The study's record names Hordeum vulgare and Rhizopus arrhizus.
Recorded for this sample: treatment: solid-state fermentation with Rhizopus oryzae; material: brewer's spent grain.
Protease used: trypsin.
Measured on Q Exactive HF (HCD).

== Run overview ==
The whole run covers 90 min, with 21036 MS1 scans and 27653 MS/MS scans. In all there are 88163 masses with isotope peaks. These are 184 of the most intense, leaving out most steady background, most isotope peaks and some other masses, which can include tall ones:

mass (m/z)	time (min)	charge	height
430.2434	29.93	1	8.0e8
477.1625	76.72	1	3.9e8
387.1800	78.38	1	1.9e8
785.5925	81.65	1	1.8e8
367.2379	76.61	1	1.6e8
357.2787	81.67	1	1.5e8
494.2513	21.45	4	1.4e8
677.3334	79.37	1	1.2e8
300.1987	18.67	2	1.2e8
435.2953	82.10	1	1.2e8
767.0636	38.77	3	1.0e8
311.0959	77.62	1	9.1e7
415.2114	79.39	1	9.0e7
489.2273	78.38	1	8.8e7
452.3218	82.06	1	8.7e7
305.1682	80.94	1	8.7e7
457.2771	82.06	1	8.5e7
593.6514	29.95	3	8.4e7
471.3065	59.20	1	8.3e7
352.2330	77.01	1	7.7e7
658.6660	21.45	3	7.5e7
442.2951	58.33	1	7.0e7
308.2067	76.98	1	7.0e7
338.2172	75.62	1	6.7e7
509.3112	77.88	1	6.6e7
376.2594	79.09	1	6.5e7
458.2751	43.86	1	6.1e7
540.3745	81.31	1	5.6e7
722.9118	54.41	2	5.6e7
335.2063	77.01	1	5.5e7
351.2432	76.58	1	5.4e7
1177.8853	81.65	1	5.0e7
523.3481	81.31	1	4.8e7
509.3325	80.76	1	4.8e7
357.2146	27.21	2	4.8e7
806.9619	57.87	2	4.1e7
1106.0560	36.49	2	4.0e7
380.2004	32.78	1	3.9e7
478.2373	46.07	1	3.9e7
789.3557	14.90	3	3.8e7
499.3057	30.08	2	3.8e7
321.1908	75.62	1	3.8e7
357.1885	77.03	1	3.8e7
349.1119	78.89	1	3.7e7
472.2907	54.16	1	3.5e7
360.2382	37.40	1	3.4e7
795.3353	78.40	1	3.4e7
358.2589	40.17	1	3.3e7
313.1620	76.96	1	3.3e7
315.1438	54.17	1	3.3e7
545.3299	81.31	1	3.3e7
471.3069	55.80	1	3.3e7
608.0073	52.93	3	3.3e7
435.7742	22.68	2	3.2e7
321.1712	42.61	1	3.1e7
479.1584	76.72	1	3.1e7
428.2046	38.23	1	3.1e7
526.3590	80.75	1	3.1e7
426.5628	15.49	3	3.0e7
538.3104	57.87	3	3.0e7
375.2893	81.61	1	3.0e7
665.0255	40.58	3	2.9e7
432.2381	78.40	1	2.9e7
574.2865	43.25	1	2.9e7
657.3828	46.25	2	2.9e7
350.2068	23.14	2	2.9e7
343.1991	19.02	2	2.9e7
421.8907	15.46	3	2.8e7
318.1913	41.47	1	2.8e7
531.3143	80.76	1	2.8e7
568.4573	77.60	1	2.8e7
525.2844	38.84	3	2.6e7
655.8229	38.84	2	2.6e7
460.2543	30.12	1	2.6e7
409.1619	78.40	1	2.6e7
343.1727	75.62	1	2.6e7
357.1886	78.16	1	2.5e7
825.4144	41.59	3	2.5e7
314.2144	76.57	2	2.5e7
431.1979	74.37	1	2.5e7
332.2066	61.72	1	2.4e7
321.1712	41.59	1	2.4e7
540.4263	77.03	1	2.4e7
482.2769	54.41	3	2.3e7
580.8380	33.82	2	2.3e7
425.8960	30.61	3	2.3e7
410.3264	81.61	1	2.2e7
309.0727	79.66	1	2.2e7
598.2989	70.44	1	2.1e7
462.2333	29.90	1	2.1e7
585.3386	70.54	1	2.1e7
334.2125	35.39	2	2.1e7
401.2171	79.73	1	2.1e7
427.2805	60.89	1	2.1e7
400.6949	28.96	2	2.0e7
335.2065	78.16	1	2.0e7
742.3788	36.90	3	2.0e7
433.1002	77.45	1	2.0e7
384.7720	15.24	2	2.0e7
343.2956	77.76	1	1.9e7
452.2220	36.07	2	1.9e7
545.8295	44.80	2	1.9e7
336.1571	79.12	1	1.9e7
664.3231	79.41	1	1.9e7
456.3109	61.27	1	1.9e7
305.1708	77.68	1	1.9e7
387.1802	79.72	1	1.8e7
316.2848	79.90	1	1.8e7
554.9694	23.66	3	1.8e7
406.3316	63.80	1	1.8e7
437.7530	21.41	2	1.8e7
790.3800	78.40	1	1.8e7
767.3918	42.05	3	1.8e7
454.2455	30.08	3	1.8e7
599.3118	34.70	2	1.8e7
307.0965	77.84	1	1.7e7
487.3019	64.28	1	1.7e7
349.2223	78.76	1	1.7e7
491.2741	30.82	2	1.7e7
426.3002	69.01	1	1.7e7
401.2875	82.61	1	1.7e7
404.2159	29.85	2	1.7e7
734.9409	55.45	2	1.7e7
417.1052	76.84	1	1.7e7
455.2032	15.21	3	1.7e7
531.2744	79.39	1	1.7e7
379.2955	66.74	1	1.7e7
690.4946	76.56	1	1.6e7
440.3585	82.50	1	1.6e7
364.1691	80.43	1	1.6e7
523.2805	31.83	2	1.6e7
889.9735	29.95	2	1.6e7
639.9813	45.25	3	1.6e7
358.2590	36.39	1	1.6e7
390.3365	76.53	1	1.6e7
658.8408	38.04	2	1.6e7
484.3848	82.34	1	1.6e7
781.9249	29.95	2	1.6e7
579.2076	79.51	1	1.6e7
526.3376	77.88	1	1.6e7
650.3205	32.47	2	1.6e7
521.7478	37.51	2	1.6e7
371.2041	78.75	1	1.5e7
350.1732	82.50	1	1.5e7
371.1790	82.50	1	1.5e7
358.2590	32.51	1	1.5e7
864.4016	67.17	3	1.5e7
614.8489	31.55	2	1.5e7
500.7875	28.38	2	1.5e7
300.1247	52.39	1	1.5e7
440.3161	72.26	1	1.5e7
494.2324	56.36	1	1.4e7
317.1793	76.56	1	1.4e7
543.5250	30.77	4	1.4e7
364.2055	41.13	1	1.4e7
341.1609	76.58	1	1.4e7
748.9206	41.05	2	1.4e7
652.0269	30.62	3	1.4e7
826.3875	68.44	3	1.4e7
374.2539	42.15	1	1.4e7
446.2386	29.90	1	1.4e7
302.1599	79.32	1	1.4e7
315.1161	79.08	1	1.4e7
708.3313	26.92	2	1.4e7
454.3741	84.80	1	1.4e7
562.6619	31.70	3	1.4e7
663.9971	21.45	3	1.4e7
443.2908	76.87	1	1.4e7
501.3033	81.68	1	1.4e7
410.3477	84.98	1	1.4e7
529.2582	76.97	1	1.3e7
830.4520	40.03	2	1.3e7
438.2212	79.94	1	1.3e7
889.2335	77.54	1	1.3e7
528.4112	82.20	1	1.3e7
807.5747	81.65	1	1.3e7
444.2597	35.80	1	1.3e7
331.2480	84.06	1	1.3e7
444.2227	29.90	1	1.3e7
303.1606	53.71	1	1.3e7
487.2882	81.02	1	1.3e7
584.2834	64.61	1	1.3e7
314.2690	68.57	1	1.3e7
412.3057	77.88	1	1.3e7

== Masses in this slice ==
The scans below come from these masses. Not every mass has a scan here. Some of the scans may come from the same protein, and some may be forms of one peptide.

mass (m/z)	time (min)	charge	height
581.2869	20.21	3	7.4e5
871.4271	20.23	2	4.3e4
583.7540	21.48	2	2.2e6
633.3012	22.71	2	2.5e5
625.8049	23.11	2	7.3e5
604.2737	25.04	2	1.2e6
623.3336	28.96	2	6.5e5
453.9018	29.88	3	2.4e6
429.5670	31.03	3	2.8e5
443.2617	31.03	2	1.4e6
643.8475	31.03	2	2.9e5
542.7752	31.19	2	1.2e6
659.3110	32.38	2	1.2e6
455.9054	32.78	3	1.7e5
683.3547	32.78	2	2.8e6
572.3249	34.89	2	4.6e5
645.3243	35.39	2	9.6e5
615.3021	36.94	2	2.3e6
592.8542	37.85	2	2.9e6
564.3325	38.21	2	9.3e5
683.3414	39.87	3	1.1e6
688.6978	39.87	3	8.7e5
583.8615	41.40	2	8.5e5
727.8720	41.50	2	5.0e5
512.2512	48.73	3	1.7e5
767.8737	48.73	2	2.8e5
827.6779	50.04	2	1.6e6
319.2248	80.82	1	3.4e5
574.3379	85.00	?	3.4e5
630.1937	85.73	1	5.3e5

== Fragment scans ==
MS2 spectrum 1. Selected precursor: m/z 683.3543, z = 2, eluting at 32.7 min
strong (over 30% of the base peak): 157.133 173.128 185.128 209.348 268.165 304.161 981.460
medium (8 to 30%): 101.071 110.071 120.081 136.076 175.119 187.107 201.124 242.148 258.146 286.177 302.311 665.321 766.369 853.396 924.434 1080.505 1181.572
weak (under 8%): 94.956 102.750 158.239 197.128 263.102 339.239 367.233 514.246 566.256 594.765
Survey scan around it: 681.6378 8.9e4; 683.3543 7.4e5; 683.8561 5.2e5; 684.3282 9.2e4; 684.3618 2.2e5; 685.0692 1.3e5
Matches:
  AITVGASTVFDER | very high, 99%
Peak assignments:
* 120.08 = imm. F
* 157.13 = a2
* 173.13 = TV-CO internal
* 175.12 = y1
* 185.13 = b2
* 201.12 = TV internal
* 258.15 = TVG internal
* 263.10 = FD internal
* 268.17 = b3-H2O
* 286.18 = b3
* 304.16 = y2
* 367.23 = b4-H2O
* 566.26 = y4
* 665.32 = y5
* 766.37 = y6
* 853.40 = y7
* 924.43 = y8
* 981.46 = y9
* 1181.57 = y11

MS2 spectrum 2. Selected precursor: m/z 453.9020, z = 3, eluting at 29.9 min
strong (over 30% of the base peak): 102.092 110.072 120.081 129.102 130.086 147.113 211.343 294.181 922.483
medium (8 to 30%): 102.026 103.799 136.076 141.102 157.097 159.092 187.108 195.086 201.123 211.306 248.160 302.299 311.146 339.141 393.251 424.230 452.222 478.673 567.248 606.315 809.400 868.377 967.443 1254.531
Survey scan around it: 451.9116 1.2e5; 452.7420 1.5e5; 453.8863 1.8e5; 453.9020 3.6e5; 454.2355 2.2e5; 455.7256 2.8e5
Matches:
  VGSGHLDVSDVFK | very high, 99%
Peak assignments:
* 110.07 = imm. H
* 120.08 = imm. F
* 129.10 = a2
* 130.09 = y1-NH3
* 147.11 = y1
* 157.10 = b2
* 187.11 = VS internal
* 195.09 = GH internal
* 294.18 = y2
* 339.14 = GSGH internal
* 393.25 = y3
* 809.40 = y7
* 922.48 = y8
* 967.44 = b10

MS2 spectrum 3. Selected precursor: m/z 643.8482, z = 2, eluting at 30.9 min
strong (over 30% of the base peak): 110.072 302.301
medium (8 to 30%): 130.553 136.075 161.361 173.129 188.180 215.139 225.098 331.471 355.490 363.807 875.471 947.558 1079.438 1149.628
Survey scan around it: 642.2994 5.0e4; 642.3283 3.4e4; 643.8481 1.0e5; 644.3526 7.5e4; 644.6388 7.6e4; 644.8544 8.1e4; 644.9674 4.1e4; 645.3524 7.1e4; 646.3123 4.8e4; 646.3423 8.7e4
Matches:
  HSDIVYNLIGR | high, 90%
Peak assignments:
* 110.07 = imm. H
* 136.08 = imm. Y
* 225.10 = b2
* 947.56 = y8
* 1149.63 = y10

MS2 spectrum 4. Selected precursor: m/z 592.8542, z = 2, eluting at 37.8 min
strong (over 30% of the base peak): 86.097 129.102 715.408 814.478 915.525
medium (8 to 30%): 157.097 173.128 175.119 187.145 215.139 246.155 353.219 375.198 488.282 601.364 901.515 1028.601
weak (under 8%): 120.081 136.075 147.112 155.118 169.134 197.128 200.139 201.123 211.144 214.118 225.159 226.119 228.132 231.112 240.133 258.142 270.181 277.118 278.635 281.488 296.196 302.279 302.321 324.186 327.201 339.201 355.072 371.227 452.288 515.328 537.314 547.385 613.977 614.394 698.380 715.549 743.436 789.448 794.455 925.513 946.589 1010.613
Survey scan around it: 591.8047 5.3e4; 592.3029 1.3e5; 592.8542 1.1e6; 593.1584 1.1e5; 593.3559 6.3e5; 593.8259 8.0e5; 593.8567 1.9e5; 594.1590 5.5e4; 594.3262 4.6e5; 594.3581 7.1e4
Matches:
  GVLTVNLIEAR | very high, 99%
Peak assignments:
* 86.10 = imm. L/I
* 129.10 = a2
* 157.10 = b2
* 173.13 = TV-CO internal
* 175.12 = y1
* 187.15 = LT-CO internal
* 197.13 = LT-H2O internal
* 200.14 = NL-CO internal
* 201.12 = TV internal
* 214.12 = VN internal
* 215.14 = LT internal
* 228.13 = NL internal
* 246.16 = y2
* 270.18 = b3
* 327.20 = VNL internal
* 353.22 = b4-H2O
* 371.23 = b4
* 375.20 = y3
* 452.29 = b5-H2O
* 488.28 = y4
* 601.36 = y5
* 698.38 = y6-NH3
* 715.41 = y6
* 814.48 = y7
* 915.53 = y8
* 1028.60 = y9

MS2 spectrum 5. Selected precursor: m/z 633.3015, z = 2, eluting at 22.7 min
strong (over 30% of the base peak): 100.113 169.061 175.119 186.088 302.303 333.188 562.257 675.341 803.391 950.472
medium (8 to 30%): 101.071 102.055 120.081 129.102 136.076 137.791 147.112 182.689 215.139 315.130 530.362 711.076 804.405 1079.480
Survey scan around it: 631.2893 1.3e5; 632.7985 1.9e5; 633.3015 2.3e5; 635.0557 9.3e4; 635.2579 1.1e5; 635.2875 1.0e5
Matches:
  ANEFQLNDSAR via the M+1 peak | very high, 99%
Peak assignments:
* 101.07 = imm. Q
* 102.06 = imm. E
* 120.08 = imm. F
* 169.06 = b2-NH3
* 175.12 = y1
* 186.09 = b2
* 315.13 = b3
* 333.19 = y3
* 562.26 = y5
* 675.34 = y6
* 950.47 = y8

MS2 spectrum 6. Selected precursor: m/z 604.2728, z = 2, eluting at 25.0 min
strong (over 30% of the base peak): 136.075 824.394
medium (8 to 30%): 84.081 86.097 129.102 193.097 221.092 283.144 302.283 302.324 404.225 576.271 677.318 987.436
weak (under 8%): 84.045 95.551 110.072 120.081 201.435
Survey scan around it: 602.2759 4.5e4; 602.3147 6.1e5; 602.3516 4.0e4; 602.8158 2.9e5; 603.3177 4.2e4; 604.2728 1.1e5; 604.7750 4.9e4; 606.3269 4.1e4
Matches:
  GYYFTGDGATR | very high, 99%
Peak assignments:
* 120.08 = imm. F
* 136.08 = imm. Y
* 193.10 = a2
* 221.09 = b2
* 404.23 = y4
* 576.27 = y6
* 677.32 = y7
* 824.39 = y8

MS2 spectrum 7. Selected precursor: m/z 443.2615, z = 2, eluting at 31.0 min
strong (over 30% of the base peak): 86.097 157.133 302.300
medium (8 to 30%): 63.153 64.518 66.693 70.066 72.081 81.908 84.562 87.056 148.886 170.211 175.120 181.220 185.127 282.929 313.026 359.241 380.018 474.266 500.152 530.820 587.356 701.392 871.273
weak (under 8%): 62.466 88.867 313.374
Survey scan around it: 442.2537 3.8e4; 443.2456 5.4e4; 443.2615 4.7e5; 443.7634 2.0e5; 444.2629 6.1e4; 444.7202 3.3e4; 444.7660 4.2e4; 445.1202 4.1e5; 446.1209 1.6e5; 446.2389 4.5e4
Matches:
  ALNLDALR | high, 90%
Peak assignments:
* 86.10 = imm. L/I
* 87.06 = imm. N
* 157.13 = a2
* 175.12 = y1
* 185.13 = b2
* 359.24 = y3
* 474.27 = y4
* 587.36 = y5
* 701.39 = y6

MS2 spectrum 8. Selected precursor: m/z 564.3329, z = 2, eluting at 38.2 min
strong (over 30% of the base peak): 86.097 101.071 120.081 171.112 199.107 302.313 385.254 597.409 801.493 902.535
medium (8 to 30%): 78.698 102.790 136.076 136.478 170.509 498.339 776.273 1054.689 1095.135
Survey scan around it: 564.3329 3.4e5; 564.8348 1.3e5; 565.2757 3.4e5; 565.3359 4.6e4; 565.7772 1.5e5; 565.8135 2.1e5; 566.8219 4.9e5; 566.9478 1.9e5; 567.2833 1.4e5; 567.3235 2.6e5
Matches:
  GAPTGFVIPIR | very high, 99%
Peak assignments:
* 86.10 = imm. L/I
* 101.07 = a2
* 120.08 = imm. F
* 171.11 = PT-CO internal
* 199.11 = PT internal
* 385.25 = y3
* 498.34 = y4
* 597.41 = y5
* 801.49 = y7
* 902.54 = y8

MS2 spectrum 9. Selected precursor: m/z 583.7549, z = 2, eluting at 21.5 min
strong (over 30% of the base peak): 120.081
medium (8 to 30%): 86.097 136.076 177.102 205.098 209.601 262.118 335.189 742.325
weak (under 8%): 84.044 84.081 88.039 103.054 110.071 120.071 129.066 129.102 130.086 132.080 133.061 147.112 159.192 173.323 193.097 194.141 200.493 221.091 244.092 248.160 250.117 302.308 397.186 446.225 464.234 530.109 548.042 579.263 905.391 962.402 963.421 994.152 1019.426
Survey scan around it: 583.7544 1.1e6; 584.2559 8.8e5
Matches:
  FGGYYDESTK | very high, 99%
Peak assignments:
* 84.04 = imm. E-H2O
* 84.08 = imm. K-NH3
* 88.04 = imm. D
* 120.08 = imm. F
* 129.10 = y1-H2O
* 130.09 = y1-NH3
* 136.08 = imm. Y
* 147.11 = y1
* 177.10 = a2
* 193.10 = GY-CO internal
* 205.10 = b2
* 221.09 = GY internal
* 248.16 = y2
* 262.12 = b3
* 335.19 = y3
* 446.23 = y4-H2O
* 464.23 = y4
* 579.26 = y5
* 742.33 = y6
* 905.39 = y7
* 962.40 = y8
* 1019.43 = y9

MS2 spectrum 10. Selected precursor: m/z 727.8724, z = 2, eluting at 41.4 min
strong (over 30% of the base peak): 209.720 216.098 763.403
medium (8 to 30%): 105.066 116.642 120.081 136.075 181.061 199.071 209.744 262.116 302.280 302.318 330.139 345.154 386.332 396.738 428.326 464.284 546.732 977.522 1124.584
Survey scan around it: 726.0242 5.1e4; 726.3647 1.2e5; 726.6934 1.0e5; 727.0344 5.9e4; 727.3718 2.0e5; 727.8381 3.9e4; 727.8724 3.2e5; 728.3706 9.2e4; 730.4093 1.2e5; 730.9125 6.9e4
Matches:
  SQNFTIPSDGLFK via the M+1 peak | high, 90%
Peak assignments:
* 120.08 = imm. F
* 199.07 = b2-NH3
* 216.10 = b2
* 262.12 = NF internal
* 330.14 = b3
* 464.28 = y4
* 763.40 = y7
* 977.52 = y9
* 1124.58 = y10

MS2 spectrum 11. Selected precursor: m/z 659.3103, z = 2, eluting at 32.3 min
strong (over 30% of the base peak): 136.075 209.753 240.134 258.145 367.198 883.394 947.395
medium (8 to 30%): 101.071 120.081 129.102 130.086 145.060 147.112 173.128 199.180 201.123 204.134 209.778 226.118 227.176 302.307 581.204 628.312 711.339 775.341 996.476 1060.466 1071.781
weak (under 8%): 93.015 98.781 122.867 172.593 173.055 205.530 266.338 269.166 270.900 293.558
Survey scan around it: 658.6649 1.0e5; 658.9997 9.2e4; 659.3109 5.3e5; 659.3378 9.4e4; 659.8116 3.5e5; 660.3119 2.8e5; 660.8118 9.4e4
Matches:
  GSILGDM(ox)NFYGK | very high, 99%
Peak assignments:
* 120.08 = imm. F
* 129.10 = y1-H2O
* 130.09 = y1-NH3
* 136.08 = imm. Y
* 145.06 = b2
* 147.11 = y1
* 173.06 = GD internal
* 173.13 = SI-CO internal
* 199.18 = IL-CO internal
* 201.12 = SI internal
* 204.13 = y2
* 227.18 = IL internal
* 240.13 = b3-H2O
* 258.15 = b3
* 367.20 = y3
* 628.31 = y5
* 775.34 = y6
* 883.39 = y8-CH4SO
* 947.40 = y8
* 996.48 = y9-CH4SO
* 1060.47 = y9

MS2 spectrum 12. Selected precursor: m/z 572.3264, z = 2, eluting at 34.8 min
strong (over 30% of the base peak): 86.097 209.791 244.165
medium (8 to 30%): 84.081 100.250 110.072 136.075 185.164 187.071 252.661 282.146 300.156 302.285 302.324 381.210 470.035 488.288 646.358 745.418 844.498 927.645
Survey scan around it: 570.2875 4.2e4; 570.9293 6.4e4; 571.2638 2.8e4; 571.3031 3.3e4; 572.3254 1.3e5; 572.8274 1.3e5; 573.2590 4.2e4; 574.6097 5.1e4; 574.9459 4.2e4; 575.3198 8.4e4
Matches:
  EGLVVSAPFPK | very high, 99%
Peak assignments:
* 84.08 = imm. K-NH3
* 86.10 = imm. L/I
* 187.07 = b2
* 244.17 = y2
* 282.15 = b3-H2O
* 300.16 = b3
* 381.21 = b4-H2O
* 488.29 = y4
* 646.36 = y6
* 745.42 = y7
* 844.50 = y8

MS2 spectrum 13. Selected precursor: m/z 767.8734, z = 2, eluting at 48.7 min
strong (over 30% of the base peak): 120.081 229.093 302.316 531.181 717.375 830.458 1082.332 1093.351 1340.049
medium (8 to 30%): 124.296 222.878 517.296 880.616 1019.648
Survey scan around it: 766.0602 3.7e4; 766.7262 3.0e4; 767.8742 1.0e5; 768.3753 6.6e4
Matches:
  NNFEEAIAELEGAK | high, 90%
Peak assignments:
* 120.08 = imm. F
* 229.09 = b2
* 517.30 = y5
* 717.38 = y7
* 830.46 = y8

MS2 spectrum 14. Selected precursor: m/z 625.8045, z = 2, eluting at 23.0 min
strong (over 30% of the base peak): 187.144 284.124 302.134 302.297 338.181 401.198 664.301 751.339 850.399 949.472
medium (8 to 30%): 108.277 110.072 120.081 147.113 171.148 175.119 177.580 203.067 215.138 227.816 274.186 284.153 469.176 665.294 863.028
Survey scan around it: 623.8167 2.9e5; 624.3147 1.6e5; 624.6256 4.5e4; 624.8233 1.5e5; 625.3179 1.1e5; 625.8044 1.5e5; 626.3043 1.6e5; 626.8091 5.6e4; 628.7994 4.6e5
Matches:
  DSVVVSGGPDYR | very high, 99%
Peak assignments:
* 175.12 = y1
* 203.07 = b2
* 284.12 = b3-H2O
* 302.13 = b3
* 338.18 = y2
* 401.20 = b4
* 664.30 = y6
* 751.34 = y7
* 850.40 = y8
* 949.47 = y9

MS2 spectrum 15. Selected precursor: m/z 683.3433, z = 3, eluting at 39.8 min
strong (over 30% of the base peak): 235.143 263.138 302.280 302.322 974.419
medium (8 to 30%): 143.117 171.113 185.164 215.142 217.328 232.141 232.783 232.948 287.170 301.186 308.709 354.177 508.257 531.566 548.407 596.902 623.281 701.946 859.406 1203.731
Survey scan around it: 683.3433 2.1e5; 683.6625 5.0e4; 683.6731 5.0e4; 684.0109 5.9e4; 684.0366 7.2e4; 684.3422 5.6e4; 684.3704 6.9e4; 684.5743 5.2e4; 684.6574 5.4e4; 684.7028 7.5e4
Matches:
  VYVIDTGINVDHVDFEGR | high, 90%
Peak assignments:
* 143.12 = GI-CO internal
* 171.11 = GI internal
* 232.14 = y2
* 235.14 = a2
* 263.14 = b2
* 508.26 = y4
* 623.28 = y5
* 859.41 = y7
* 974.42 = y8

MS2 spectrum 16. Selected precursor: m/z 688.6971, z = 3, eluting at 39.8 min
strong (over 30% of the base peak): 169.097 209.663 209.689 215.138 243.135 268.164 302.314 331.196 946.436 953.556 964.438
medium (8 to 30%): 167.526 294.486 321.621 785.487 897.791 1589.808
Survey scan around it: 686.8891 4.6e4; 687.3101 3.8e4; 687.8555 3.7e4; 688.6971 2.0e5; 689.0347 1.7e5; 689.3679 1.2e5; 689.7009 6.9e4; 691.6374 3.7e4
Matches:
  ELVDGHNQAFPAVLEIPSK | high, 90%
Peak assignments:
* 169.10 = PA internal
* 215.14 = a2
* 243.14 = b2
* 268.16 = PAV internal
* 331.20 = y3
* 785.49 = y7
* 946.44 = b9-H2O
* 953.56 = y9
* 964.44 = b9

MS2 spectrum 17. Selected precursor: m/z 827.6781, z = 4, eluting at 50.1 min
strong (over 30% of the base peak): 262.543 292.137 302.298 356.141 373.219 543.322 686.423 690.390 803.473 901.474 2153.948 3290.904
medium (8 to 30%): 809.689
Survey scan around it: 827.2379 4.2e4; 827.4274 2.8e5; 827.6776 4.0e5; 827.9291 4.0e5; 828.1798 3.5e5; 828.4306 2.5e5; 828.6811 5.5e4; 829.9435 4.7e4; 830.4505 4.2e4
Matches:
  M(ox)HAPPKPDVPVITVNDLQEADGYLFGIPTR via the M+1 peak | low, 60%
Peak assignments:
* 292.14 = b3-CH4SO
* 356.14 = b3
* 373.22 = y3
* 543.32 = y5
* 690.39 = y6
* 803.47 = y7

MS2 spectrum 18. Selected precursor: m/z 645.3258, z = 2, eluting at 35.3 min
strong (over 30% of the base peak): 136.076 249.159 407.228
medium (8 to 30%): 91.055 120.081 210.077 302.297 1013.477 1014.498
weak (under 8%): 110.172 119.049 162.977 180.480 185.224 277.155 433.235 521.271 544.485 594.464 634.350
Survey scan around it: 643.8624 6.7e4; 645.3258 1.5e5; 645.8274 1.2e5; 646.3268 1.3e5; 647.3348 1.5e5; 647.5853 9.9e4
Matches:
  YLDTYLNPYK | high, 85%
Peak assignments:
* 136.08 = imm. Y
* 249.16 = a2
* 277.16 = b2
* 407.23 = y3
* 521.27 = y4
* 634.35 = y5
* 1013.48 = y8

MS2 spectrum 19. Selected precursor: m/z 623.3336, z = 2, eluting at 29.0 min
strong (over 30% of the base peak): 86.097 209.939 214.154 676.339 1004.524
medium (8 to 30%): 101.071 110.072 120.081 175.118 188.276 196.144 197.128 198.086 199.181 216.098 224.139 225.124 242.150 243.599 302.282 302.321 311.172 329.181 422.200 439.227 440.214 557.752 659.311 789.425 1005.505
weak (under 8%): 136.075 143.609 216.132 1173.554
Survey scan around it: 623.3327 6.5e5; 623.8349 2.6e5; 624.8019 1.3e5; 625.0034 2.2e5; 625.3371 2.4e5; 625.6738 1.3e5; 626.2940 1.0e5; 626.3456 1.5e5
Matches:
  QLSQIPEQFR | very high, 99%
Peak assignments:
* 86.10 = imm. L/I
* 101.07 = a1
* 120.08 = imm. F
* 175.12 = y1
* 198.09 = SQ-H2O internal
* 214.15 = a2
* 216.10 = SQ internal
* 224.14 = b2-H2O
* 225.12 = b2-NH3
* 242.15 = b2
* 311.17 = b3-H2O
* 329.18 = b3
* 439.23 = b4-H2O
* 440.21 = b4-NH3
* 659.31 = y5-NH3
* 676.34 = y5
* 789.43 = y6
* 1004.52 = y8

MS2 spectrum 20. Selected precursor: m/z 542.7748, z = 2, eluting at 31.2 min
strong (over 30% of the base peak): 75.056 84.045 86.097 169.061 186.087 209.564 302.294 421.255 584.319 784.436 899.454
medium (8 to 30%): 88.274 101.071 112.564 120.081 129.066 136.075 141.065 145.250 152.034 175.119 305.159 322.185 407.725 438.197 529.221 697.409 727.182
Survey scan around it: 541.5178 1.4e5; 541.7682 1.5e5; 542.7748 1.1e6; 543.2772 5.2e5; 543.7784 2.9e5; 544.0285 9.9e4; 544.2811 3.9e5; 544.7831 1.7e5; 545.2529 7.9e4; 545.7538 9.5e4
Matches:
  GQDSIYVFR | very high, 99%
Peak assignments:
* 84.05 = imm. Q-NH3
* 86.10 = imm. L/I
* 101.07 = imm. Q
* 120.08 = imm. F
* 136.08 = imm. Y
* 169.06 = b2-NH3
* 175.12 = y1
* 186.09 = b2
* 305.16 = y2-NH3
* 322.19 = y2
* 421.26 = y3
* 584.32 = y4
* 697.41 = y5
* 784.44 = y6
* 899.45 = y7

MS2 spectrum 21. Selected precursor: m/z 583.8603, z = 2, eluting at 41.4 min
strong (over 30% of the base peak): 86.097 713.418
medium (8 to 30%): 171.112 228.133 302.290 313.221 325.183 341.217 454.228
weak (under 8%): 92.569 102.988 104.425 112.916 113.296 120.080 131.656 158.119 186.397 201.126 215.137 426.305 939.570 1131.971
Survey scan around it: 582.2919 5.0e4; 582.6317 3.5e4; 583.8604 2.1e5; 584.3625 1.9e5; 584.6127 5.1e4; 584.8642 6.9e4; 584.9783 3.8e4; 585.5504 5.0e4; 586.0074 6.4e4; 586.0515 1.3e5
Matches:
  LGLGIPLNEIK | high, 90%
Peak assignments:
* 86.10 = imm. L/I
* 171.11 = b2
* 228.13 = LN internal
* 313.22 = a4
* 341.22 = b4
* 454.23 = PLNE internal
* 713.42 = y6

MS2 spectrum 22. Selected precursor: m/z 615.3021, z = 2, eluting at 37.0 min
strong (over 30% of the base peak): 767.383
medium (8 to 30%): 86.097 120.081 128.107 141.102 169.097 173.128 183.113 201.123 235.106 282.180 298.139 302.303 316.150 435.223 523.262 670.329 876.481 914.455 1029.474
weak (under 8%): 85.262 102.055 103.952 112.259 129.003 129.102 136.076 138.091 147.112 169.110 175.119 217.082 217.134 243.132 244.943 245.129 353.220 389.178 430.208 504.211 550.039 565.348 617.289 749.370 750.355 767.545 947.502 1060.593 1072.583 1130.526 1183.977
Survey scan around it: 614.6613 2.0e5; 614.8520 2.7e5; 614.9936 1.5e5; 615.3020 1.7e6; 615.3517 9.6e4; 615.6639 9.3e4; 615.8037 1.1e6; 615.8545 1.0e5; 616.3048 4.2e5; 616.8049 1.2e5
Matches:
  VTDFPFGGAYR | very high, 99%
Peak assignments:
* 120.08 = imm. F
* 136.08 = imm. Y
* 173.13 = a2
* 175.12 = y1
* 183.11 = b2-H2O
* 201.12 = b2
* 217.08 = TD internal
* 217.13 = FP-CO internal
* 235.11 = AY internal
* 245.13 = FP internal
* 298.14 = b3-H2O
* 316.15 = b3
* 430.21 = PFGGA internal
* 523.26 = y5
* 670.33 = y6
* 750.36 = y7-NH3
* 767.38 = y7
* 914.46 = y8
* 1029.47 = y9
* 1130.53 = y10

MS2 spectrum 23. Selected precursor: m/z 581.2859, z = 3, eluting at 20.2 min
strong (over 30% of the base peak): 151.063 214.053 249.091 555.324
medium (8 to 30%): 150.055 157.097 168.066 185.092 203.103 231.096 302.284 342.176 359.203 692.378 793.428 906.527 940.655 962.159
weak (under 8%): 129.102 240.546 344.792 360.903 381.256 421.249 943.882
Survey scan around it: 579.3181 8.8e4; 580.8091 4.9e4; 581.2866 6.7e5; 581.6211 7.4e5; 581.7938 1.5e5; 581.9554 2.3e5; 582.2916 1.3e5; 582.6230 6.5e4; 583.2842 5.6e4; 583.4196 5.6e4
Matches:
  TM(ox)TEEEVITHPVPSR | high, 90%
Peak assignments:
* 185.09 = b2-CH4SO
* 203.10 = TE-CO internal
* 231.10 = TE internal
* 249.09 = b2
* 342.18 = y3-NH3
* 359.20 = y3
* 555.32 = y5
* 692.38 = y6
* 793.43 = y7
* 906.53 = y8

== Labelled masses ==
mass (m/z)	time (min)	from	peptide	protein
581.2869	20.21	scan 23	TM(ox)TEEEVITHPVPSR	Acetyl-coenzyme A synthetase (A0A9P6XAL9)
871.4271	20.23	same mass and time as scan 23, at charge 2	TM(ox)TEEEVITHPVPSR	Acetyl-coenzyme A synthetase (A0A9P6XAL9)
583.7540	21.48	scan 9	FGGYYDESTK	Peptidase A1 domain-containing protein (A0A9P6X064)
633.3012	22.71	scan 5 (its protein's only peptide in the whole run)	ANEFQLNDSAR via the M+1 peak	Guanine nucleotide-binding protein alpha-16 subunit (A0A9P6YLN3) (rests on one peptide)
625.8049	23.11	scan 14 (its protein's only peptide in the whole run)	DSVVVSGGPDYR	Peroxidase (F2EEV5) (rests on one peptide)
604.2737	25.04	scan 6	GYYFTGDGATR	Acetyl-coenzyme A synthetase (A0A9P6XAL9)
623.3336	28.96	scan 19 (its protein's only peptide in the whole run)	QLSQIPEQFR	Avenin-like protein (A7XUQ7) (rests on one peptide)
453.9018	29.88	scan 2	VGSGHLDVSDVFK	C2 domain-containing protein (A0A9P6YMV4)
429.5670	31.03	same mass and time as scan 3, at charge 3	HSDIVYNLIGR	NAD(P)-binding domain-containing protein (A0A9P6XYR8)
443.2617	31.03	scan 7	ALNLDALR	Aminopeptidase (A0A9P6YJD6)
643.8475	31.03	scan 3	HSDIVYNLIGR	NAD(P)-binding domain-containing protein (A0A9P6XYR8)
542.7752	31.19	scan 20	GQDSIYVFR	Aminopeptidase (A0A9P6YJD6)
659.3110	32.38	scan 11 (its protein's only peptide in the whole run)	GSILGDM(ox)NFYGK	methylmalonate-semialdehyde dehydrogenase (CoA acylating) (A0A9P7BQ29) (rests on one peptide)
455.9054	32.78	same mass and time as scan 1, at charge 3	AITVGASTVFDER	Serine protease (A0A9P6YL81)
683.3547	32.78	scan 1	AITVGASTVFDER	Serine protease (A0A9P6YL81)
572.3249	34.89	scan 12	EGLVVSAPFPK	leucine--tRNA ligase (A0A9P6YM00)
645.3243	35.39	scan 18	YLDTYLNPYK	a variant or close relative of Acetyl-coenzyme A synthetase (A0A9P6XAL9)
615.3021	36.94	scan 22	VTDFPFGGAYR	Peptidase A1 domain-containing protein (A0A9P6X064)
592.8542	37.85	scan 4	GVLTVNLIEAR	C2 domain-containing protein (A0A9P6YMV4)
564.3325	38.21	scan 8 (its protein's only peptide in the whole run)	GAPTGFVIPIR	C-1-tetrahydrofolate synthase, cytoplasmic (A0A9P7CFQ9) (rests on one peptide)
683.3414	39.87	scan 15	VYVIDTGINVDHVDFEGR	Serine protease (A0A9P6YL81)
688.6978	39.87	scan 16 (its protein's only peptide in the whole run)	ELVDGHNQAFPAVLEIPSK	V-type proton ATPase subunit F (A0A9P6XA70) (rests on one peptide)
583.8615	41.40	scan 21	LGLGIPLNEIK	Pyrimidine-specific carbamoyl phosphate synthase-aspartate carbamoyl transferase (A0A9P6X8L7)
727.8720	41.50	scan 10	SQNFTIPSDGLFK via the M+1 peak	Aminopeptidase (A0A9P6YJD6)
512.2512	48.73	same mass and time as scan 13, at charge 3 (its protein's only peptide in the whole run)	NNFEEAIAELEGAK	cystathionine gamma-lyase (A0A9P7CB44) (rests on one peptide)
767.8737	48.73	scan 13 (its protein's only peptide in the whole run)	NNFEEAIAELEGAK	cystathionine gamma-lyase (A0A9P7CB44) (rests on one peptide)
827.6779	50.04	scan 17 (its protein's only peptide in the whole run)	M(ox)HAPPKPDVPVITVNDLQEADGYLFGIPTR via the M+1 peak (uncertain)	Flavodoxin-like domain-containing protein (A0A9P6Y8H2), if the peptide is right (rests on one peptide)
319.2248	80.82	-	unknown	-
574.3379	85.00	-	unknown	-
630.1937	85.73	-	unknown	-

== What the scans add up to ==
- Scans 1 and 15: 2 peptides of Serine protease (G6F51_001792, A0A9P6YL81). These scans cover residues 173-190 and 325-337 of its 430 residues.
- Scans 2 and 4: 2 peptides of C2 domain-containing protein (G6F51_001056, A0A9P6YMV4). These scans cover residues 10-20 and 90-102 of its 133 residues.
- Scans 6, 18 and 23: 3 peptides of Acetyl-coenzyme A synthetase (G6F64_005532, A0A9P6XAL9) or of its close relatives.
- Scans 7, 10 and 20: 3 peptides of Aminopeptidase (G6F51_002726, A0A9P6YJD6). These scans cover residues 423-430, 575-587 and 827-835 of its 938 residues.
- Scans 9 and 22: 2 peptides of Peptidase A1 domain-containing protein (G6F64_011099, A0A9P6X064). These scans cover residues 131-141 and 355-364 of its 460 residues.